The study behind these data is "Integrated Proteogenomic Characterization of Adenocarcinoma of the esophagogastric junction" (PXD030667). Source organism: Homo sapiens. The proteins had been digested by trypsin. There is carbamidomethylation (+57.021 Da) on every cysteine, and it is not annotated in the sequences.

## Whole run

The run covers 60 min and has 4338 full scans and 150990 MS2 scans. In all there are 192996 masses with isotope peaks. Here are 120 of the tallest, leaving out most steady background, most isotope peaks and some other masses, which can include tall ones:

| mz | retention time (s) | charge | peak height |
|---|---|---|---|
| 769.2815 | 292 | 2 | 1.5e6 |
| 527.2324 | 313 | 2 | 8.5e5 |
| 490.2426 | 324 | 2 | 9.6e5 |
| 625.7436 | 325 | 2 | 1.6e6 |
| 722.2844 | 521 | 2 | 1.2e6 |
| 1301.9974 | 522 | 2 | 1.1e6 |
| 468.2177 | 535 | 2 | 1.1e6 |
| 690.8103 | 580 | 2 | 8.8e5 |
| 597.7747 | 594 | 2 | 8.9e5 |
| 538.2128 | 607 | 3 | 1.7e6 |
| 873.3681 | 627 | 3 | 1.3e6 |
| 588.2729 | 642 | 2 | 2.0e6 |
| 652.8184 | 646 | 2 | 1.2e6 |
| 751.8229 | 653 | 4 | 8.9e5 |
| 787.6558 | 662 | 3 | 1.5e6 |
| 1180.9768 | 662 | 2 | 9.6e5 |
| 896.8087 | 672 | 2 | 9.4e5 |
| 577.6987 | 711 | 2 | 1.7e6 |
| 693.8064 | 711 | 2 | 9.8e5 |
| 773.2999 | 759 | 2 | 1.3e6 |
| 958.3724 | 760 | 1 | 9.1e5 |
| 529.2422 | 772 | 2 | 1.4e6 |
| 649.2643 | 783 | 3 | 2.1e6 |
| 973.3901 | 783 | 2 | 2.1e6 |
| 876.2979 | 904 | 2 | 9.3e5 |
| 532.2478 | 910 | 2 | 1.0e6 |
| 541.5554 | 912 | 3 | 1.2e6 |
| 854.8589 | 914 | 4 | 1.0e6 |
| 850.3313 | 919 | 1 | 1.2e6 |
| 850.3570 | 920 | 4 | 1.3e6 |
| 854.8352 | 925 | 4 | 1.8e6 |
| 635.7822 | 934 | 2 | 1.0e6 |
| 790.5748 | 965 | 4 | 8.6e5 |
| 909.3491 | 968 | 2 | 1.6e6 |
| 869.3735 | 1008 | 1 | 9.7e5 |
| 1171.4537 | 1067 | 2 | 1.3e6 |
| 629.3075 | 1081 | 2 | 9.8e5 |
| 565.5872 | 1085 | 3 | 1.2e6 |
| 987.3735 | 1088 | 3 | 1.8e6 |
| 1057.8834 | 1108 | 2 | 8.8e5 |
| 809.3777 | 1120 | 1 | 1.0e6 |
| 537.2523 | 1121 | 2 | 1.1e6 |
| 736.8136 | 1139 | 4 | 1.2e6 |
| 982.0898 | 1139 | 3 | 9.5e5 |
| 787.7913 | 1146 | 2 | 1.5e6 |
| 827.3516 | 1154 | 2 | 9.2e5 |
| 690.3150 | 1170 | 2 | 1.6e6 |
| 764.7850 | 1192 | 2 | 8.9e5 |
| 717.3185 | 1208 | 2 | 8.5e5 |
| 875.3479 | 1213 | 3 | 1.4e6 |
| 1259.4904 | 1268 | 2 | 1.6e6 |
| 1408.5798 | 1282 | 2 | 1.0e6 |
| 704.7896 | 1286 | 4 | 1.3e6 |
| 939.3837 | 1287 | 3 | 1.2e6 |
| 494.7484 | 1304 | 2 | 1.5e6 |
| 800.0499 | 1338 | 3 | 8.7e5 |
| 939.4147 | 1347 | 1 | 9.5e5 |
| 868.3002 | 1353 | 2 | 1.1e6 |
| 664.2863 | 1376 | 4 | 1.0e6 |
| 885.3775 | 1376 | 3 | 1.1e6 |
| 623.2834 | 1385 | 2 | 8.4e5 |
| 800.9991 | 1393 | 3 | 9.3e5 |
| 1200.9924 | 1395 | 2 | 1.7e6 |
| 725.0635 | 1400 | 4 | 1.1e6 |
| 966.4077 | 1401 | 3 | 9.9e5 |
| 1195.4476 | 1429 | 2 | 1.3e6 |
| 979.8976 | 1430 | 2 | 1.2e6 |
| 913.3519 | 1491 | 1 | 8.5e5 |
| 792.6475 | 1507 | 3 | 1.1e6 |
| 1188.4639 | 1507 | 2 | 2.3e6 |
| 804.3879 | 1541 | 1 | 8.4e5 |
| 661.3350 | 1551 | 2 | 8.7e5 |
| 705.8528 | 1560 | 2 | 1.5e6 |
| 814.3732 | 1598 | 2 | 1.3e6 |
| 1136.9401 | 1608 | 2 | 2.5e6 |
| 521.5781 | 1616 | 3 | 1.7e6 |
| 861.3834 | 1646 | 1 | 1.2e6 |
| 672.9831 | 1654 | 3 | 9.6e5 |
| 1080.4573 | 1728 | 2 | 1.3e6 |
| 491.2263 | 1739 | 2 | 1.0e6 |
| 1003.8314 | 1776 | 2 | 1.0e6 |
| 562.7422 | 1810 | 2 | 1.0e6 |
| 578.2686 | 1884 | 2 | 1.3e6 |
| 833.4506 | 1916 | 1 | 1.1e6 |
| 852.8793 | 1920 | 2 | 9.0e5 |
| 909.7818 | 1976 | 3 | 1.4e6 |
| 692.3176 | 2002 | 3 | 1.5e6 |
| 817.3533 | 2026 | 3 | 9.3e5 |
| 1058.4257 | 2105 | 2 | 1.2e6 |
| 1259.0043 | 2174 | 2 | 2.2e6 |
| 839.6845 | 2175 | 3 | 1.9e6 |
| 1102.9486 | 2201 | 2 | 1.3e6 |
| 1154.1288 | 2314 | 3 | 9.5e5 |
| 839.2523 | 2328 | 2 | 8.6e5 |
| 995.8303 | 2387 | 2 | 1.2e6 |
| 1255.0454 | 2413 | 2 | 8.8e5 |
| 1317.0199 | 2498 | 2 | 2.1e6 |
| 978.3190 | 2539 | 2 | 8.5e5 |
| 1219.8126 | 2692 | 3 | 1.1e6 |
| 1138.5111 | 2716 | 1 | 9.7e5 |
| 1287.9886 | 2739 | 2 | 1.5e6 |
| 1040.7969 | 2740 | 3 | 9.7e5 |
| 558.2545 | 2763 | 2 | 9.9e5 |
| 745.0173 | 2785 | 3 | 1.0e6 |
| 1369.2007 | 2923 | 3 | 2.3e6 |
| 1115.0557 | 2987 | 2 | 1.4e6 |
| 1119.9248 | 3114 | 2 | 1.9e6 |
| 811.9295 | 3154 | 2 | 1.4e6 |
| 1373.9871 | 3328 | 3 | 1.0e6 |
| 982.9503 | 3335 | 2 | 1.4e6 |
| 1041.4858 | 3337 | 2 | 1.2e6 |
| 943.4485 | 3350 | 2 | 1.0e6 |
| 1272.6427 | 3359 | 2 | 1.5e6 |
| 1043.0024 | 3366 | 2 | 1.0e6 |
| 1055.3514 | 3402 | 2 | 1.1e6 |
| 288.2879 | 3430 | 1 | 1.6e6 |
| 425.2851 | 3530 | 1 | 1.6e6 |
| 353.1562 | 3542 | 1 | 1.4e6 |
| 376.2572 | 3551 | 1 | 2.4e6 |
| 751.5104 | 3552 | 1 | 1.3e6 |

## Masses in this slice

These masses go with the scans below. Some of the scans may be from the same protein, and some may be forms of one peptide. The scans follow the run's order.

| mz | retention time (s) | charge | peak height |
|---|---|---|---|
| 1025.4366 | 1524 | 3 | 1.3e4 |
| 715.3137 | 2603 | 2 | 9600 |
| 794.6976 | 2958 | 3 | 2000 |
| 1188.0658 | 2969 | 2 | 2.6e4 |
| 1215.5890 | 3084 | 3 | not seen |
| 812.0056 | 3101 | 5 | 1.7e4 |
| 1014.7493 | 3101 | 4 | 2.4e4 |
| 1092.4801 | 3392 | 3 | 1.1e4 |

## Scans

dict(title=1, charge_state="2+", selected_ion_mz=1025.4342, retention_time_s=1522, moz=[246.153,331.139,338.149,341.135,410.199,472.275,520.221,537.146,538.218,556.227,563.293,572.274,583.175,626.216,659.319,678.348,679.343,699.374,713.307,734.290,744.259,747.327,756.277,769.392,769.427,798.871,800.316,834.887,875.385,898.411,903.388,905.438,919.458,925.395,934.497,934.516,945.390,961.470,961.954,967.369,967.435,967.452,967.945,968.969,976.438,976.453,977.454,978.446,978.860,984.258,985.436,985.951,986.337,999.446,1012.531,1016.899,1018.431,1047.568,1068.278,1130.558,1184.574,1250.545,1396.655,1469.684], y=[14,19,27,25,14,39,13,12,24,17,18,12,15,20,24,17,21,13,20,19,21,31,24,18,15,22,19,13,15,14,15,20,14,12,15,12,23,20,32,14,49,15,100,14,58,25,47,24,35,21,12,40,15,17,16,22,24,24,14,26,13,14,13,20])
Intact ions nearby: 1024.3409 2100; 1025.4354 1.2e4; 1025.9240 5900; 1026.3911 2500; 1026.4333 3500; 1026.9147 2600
Proposed peptide: GASS[+79.9663]AEAPDGDKDAPEPLDK [0.50]; alternatively GAS[+79.9663]SAEAPDGDKDAPEPLDK [0.35]
Source protein: Tumor necrosis factor receptor superfamily member 13C (TNFRSF13C, Q96RJ3)
Assignments for the leading candidate:
m/z 472.275: y4
m/z 1012.531: y9
m/z 1184.574: y11 +GD
m/z 1396.655: y13 +PD
m/z 798.871: y15++ +EA
m/z 583.175: b6
m/z 903.388: b19-H3PO4++
m/z 976.453: precursor-H3PO4++

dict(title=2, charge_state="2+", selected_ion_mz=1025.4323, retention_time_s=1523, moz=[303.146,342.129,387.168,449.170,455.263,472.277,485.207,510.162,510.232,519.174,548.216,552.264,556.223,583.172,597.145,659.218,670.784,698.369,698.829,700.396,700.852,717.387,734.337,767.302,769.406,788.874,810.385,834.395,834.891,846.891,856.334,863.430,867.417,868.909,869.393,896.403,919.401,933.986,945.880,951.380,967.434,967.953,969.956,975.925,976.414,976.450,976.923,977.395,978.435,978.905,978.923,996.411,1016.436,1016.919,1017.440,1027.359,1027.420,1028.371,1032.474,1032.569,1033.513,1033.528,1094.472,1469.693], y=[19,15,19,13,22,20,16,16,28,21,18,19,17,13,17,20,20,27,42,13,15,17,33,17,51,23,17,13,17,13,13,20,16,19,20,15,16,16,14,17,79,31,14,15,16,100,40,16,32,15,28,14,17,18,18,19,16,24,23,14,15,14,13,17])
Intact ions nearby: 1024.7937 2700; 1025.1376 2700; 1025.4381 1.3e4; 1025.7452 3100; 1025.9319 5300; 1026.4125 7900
Proposed peptide: GASS[+79.9663]AEAPDGDKDAPEPLDK [0.65]; alternatively GAS[+79.9663]SAEAPDGDKDAPEPLDK [0.25]
Source protein: Tumor necrosis factor receptor superfamily member 13C (TNFRSF13C, Q96RJ3)
Assignments for the leading candidate:
m/z 472.277: y4
m/z 698.369: y6 +PE
m/z 769.406: y7 +A
m/z 698.829: y13++
m/z 834.395: y16++ +AEA
m/z 583.172: b6
m/z 867.417: y8-NH3
m/z 868.909: y17-H3PO4++
m/z 976.450: precursor-H3PO4++
m/z 1016.436: precursor-H2O++
m/z 1016.919: precursor-NH3++
m/z 552.264: int. PEPLD
m/z 834.891: y16++ M+1

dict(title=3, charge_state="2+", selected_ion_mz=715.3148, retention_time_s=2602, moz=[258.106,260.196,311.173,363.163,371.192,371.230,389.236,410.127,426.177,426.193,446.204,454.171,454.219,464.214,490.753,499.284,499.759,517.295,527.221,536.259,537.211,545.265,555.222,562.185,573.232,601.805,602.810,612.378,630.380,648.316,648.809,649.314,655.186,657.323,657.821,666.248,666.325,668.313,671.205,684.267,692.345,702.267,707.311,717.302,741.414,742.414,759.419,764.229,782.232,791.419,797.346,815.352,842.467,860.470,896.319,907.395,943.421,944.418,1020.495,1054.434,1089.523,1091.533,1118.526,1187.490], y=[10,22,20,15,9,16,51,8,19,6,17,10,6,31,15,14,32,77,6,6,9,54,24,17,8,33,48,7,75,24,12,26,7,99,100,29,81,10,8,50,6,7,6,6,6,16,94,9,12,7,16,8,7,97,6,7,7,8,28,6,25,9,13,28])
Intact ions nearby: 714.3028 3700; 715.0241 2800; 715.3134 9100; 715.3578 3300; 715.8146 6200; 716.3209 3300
Proposed peptide: ELS[+79.9663]CTELQELK [0.99]
Source protein: TBC1 domain family member 24 (TBC1D24, Q9ULP9)
Assignments:
m/z 260.196: y2 +LK
m/z 389.236: y3 +E
m/z 517.295: y4 +Q
m/z 630.380: y5 +L
m/z 759.419: y6 +E
m/z 860.470: y7 +T
m/z 1020.495: y8 +C
m/z 1187.490: y9 +S[+79.9663]
m/z 410.127: b3 +ELS[+79.9663]
m/z 671.205: b5 +CT
m/z 371.230: y3-H2O
m/z 499.284: y4-H2O
m/z 741.414: y6-H2O
m/z 1089.523: y9-H3PO4
m/z 545.265: y9-H3PO4++
m/z 601.805: y10-H3PO4++
m/z 573.232: b5-H3PO4
m/z 702.267: b6-H3PO4
m/z 782.232: b6-H2O
m/z 815.352: b7-H3PO4
m/z 943.421: b8-H3PO4
m/z 666.325: precursor-H3PO4++
m/z 258.106: int. QE
m/z 371.192: int. ELQ
m/z 944.418: b8-H3PO4 M+1

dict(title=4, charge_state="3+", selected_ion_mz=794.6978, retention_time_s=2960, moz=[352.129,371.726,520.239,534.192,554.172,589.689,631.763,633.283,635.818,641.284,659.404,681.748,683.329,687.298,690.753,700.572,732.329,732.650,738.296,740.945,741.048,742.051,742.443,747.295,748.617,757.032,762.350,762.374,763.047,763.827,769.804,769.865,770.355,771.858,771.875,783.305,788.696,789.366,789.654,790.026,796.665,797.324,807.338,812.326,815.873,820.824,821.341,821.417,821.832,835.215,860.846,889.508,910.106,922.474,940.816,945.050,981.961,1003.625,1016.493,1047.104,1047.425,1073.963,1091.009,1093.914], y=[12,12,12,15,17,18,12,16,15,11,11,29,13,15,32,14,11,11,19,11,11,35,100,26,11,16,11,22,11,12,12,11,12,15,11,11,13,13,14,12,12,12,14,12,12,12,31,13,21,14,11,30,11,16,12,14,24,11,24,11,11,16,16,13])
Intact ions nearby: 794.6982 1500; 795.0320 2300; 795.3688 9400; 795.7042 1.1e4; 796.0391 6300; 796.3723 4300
Proposed peptide: AVTPENHESM[+15.9949]TS[+79.9663]IFPSAAVGLK [0.20]; alternatively AVTPENHES[+79.9663]M[+15.9949]TSIFPSAAVGLK [0.20]; alternatively AVTPENHESM[+15.9949]T[+79.9663]SIFPSAAVGLK [0.10]; alternatively AVT[+79.9663]PENHESM[+15.9949]TSIFPSAAVGLK [0.10]; alternatively anything else [0.40]
Source protein: NEDD4-binding protein 2 (N4BP2, Q86UW6), if the peptide is right
Assignments for the leading candidate:
m/z 742.443: y8
m/z 371.726: y8++
m/z 889.508: y9 +F
m/z 635.818: y12++ +TS[+79.9663]I
m/z 690.753: b12++
m/z 747.295: b13++ +I
m/z 820.824: b14++ +F
m/z 732.329: b7-NH3
m/z 681.748: b12-H2O++
m/z 738.296: b13-H2O++
m/z 812.326: b14-NH3++
m/z 860.846: b15-NH3++
m/z 788.696: precursor-H2O+++

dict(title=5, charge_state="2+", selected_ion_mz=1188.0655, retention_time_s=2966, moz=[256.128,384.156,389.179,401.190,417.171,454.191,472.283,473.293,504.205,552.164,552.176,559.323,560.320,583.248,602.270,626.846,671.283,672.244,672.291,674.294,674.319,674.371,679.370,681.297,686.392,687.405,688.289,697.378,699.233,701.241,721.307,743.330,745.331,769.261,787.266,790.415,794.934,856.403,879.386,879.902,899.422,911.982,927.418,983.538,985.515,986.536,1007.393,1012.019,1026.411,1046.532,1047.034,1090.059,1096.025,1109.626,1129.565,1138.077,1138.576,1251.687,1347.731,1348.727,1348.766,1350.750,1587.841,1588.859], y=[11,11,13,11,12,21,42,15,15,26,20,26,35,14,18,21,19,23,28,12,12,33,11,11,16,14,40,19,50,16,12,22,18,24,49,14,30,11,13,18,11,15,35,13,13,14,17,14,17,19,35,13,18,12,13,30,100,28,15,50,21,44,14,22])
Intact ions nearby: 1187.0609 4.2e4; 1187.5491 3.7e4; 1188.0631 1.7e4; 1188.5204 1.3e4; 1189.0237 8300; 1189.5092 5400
Proposed peptide: unknown

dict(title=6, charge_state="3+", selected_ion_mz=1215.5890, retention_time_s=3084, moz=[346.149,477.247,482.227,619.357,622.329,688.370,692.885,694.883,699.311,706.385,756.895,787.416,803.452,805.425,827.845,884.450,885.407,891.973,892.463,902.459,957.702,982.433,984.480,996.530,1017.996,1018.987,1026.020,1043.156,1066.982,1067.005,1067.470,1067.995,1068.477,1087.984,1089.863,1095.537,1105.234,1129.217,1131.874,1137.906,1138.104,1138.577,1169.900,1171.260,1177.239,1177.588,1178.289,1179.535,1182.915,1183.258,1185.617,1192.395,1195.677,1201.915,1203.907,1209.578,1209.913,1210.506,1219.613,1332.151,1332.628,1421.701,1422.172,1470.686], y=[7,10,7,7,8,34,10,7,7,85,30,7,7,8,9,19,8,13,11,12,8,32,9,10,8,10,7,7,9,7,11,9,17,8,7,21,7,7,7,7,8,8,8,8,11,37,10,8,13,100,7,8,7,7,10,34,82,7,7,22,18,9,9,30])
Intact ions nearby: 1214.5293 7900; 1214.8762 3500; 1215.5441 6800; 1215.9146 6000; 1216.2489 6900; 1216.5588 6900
Proposed peptide: HPELTKPPPLMAAEPTAPLSHSASSDPADRLS[+79.9663]PF [0.90]
Source protein: TBC1 domain family member 24 (TBC1D24, Q9ULP9)
Assignments:
m/z 699.311: y5
m/z 982.433: y8 +PAD
m/z 1066.982: y20++
m/z 1169.900: y33+++
m/z 477.247: b4
m/z 706.385: b6 +TK
m/z 756.895: b14++
m/z 805.425: b15++ +P
m/z 996.530: b19++
m/z 1332.151: b26++
m/z 787.416: y7-H3PO4
m/z 884.450: y8-H3PO4
m/z 1017.996: y20-H3PO4++
m/z 346.149: b3-H2O
m/z 688.370: b6-H2O
m/z 1182.915: precursor-H3PO4+++
m/z 1209.578: precursor-H2O+++
m/z 1209.913: precursor-NH3+++

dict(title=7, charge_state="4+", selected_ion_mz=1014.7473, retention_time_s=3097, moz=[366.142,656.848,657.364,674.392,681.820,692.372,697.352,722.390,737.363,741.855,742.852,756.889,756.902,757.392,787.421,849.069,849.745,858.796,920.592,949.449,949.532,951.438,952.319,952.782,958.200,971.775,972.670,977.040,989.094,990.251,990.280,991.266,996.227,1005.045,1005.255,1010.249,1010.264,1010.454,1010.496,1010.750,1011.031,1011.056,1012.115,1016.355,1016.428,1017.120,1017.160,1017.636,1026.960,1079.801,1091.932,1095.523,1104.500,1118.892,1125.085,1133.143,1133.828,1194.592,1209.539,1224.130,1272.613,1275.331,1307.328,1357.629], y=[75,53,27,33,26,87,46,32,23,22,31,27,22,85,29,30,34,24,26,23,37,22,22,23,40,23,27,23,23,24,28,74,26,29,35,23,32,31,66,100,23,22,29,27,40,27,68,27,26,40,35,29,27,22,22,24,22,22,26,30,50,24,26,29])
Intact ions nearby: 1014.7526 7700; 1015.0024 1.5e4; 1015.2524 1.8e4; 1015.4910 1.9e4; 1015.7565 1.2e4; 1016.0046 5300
Proposed peptide: HPELTKPPPLMAAEPTAPLSHSASSDPADRLS[+79.9663]PFLAAR [0.40]; alternatively HPELTKPPPLMAAEPTAPLS[+79.9663]HSASSDPADRLSPFLAAR [0.05]; alternatively HPELTKPPPLMAAEPTAPLSHS[+79.9663]ASSDPADRLSPFLAAR [0.05]; alternatively anything else [0.50]
Source protein: TBC1 domain family member 24 (TBC1D24, Q9ULP9), if the peptide is right
Assignments for the leading candidate:
m/z 674.392: y6
m/z 697.352: y12++
m/z 1272.613: y24++
m/z 656.848: b12++
m/z 692.372: b13++ +A
m/z 756.902: b14++ +E
m/z 657.364: y6-NH3
m/z 990.251: precursor-H3PO4++++
m/z 1010.249: precursor-H2O++++
m/z 1010.496: precursor-NH3++++
m/z 1010.750: precursor-NH3++++ M+1

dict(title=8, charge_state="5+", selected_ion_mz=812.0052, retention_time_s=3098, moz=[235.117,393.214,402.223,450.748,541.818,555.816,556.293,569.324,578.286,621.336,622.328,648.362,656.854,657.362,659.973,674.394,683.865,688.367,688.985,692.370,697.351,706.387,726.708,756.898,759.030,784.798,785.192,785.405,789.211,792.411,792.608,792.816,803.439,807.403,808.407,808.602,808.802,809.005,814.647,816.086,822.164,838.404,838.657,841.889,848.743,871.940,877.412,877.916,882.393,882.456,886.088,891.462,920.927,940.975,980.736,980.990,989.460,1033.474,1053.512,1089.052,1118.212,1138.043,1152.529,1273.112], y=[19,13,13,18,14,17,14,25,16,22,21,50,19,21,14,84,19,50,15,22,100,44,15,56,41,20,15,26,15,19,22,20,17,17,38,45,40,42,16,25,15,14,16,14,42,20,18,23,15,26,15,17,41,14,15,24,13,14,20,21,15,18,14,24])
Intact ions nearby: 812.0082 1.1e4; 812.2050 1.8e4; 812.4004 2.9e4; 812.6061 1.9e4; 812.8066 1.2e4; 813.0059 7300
Proposed peptide: HPELTKPPPLMAAEPTAPLSHSASSDPADRLS[+79.9663]PFLAAR [0.90]
Source protein: TBC1 domain family member 24 (TBC1D24, Q9ULP9)
Assignments:
m/z 674.394: y6
m/z 697.351: y12++
m/z 841.889: y15++ +SSD
m/z 877.412: y16++ +A
m/z 920.927: y17++ +S
m/z 989.460: y18++ +H
m/z 659.973: y18+++
m/z 688.985: y19+++ +S
m/z 1138.043: y21++ +PL
m/z 759.030: y21+++
m/z 848.743: y24+++ +PTA
m/z 235.117: b2 +HP
m/z 578.286: b5 +ELT
m/z 706.387: b6 +K
m/z 803.439: b7 +P
m/z 402.223: b7++
m/z 450.748: b8++ +P
m/z 555.816: b10++ +PL
m/z 621.336: b11++ +M
m/z 656.854: b12++ +A
m/z 692.370: b13++ +A
m/z 756.898: b14++ +E
m/z 891.462: b17++ +PTA
m/z 657.362: y6-NH3
m/z 648.362: y12-H3PO4++
m/z 871.940: y17-H3PO4++
m/z 1089.052: y21-H3PO4++
m/z 688.367: b6-H2O
m/z 393.214: b7-H2O++
m/z 683.865: b13-NH3++
m/z 882.456: b17-H2O++
m/z 792.411: precursor-H3PO4^5
m/z 808.407: precursor-H2O^5
m/z 808.602: precursor-NH3^5
m/z 569.324: int. PELTK
m/z 792.608: precursor-H3PO4^5 M+1
m/z 792.816: precursor-H3PO4^5 M+2
m/z 808.802: precursor-NH3^5 M+1
m/z 809.005: precursor-NH3^5 M+2
m/z 877.916: y16++ M+1

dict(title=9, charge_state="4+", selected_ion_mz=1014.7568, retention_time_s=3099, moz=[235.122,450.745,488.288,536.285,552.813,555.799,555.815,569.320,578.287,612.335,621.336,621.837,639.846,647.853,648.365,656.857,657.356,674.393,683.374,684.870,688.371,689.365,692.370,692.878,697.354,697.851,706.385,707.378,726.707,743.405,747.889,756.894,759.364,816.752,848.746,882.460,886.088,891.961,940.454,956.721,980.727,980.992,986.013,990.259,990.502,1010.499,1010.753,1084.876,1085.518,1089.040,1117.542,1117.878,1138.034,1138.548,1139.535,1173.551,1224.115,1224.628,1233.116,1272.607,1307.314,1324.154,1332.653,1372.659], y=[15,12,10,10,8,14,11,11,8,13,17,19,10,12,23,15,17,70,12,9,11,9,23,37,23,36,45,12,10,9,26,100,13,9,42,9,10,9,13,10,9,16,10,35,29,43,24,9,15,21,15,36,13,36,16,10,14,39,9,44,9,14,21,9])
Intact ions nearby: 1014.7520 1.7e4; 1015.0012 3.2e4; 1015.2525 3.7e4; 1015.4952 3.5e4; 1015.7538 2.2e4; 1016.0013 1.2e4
The same neutral mass as scan 8, at another charge and at about the same time. The peaks in common include that scan's b11++, b12++, b13++, b14++, y6, y12++, y21++ and y24+++.
Proposed peptide: HPELTKPPPLMAAEPTAPLSHSASSDPADRLS[+79.9663]PFLAAR [0.90]
Source protein: TBC1 domain family member 24 (TBC1D24, Q9ULP9)
Assignments:
m/z 674.393: y6
m/z 555.799: y9++ +RLS[+79.9663]
m/z 697.354: y12++ +PAD
m/z 1138.034: y21++
m/z 1173.551: y22++ +A
m/z 1272.607: y24++ +PT
m/z 848.746: y24+++
m/z 1372.659: y26++ +AE
m/z 1117.542: y32+++
m/z 235.122: b2 +HP
m/z 578.287: b5 +ELT
m/z 706.385: b6 +K
m/z 450.745: b8++ +PP
m/z 555.815: b10++ +PL
m/z 621.336: b11++ +M
m/z 656.857: b12++ +A
m/z 692.370: b13++ +A
m/z 756.894: b14++ +E
m/z 743.405: y7-H3PO4
m/z 648.365: y12-H3PO4++
m/z 1089.040: y21-H3PO4++
m/z 688.371: b6-H2O
m/z 689.365: b6-NH3
m/z 1224.628: b11-NH3
m/z 612.335: b11-H2O++
m/z 647.853: b12-H2O++
m/z 683.374: b13-H2O++
m/z 747.889: b14-H2O++
m/z 882.460: b17-H2O++
m/z 990.259: precursor-H3PO4++++
m/z 1010.499: precursor-NH3++++
m/z 536.285: int. PPPLM
m/z 621.837: b11++ M+1
m/z 657.356: b12++ M+1
m/z 692.878: b13++ M+1
m/z 697.851: y12++ M+1
m/z 990.502: precursor-H3PO4++++ M+1
m/z 1010.753: precursor-NH3++++ M+1
m/z 1117.878: y32+++ M+1

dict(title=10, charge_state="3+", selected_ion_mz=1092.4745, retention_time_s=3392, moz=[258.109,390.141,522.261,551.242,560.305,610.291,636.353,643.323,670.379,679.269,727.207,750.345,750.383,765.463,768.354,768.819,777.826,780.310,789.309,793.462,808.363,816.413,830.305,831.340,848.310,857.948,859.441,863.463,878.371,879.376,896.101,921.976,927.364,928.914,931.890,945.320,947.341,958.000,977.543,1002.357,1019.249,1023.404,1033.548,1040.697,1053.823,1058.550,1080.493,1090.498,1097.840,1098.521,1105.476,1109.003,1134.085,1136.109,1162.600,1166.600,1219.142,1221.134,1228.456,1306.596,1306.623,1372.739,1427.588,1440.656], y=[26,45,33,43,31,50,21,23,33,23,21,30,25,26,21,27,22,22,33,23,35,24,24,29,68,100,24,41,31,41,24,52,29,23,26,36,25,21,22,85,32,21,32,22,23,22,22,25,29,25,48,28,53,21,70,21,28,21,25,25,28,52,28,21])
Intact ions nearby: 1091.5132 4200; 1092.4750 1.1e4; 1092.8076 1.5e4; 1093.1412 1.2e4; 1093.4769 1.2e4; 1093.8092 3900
Proposed peptide: unassigned

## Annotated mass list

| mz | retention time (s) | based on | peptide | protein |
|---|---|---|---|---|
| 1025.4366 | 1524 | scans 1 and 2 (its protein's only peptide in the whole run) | GASS[+79.9663]AEAPDGDKDAPEPLDK (site uncertain) | TNFRSF13C (rests on one peptide) |
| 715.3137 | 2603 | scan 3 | ELS[+79.9663]CTELQELK | TBC1D24 |
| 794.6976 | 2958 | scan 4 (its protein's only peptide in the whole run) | AVTPENHESM[+15.9949]TS[+79.9663]IFPSAAVGLK (only a guess) | N4BP2, if the peptide is right (rests on one peptide) |
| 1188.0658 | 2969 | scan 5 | unknown | - |
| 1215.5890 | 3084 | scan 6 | HPELTKPPPLMAAEPTAPLSHSASSDPADRLS[+79.9663]PF | TBC1D24 |
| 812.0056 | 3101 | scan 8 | HPELTKPPPLMAAEPTAPLSHSASSDPADRLS[+79.9663]PFLAAR | TBC1D24 |
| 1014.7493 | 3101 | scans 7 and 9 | HPELTKPPPLMAAEPTAPLSHSASSDPADRLS[+79.9663]PFLAAR | TBC1D24 |
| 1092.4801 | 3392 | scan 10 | unknown | - |

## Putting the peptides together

- Scans 3, 6, 8 and 9: 3 peptides of TBC1 domain family member 24 (TBC1D24, Q9ULP9). These scans cover residues 26-36 and 449-486 of its 559 residues. Scan 7 may belong here too.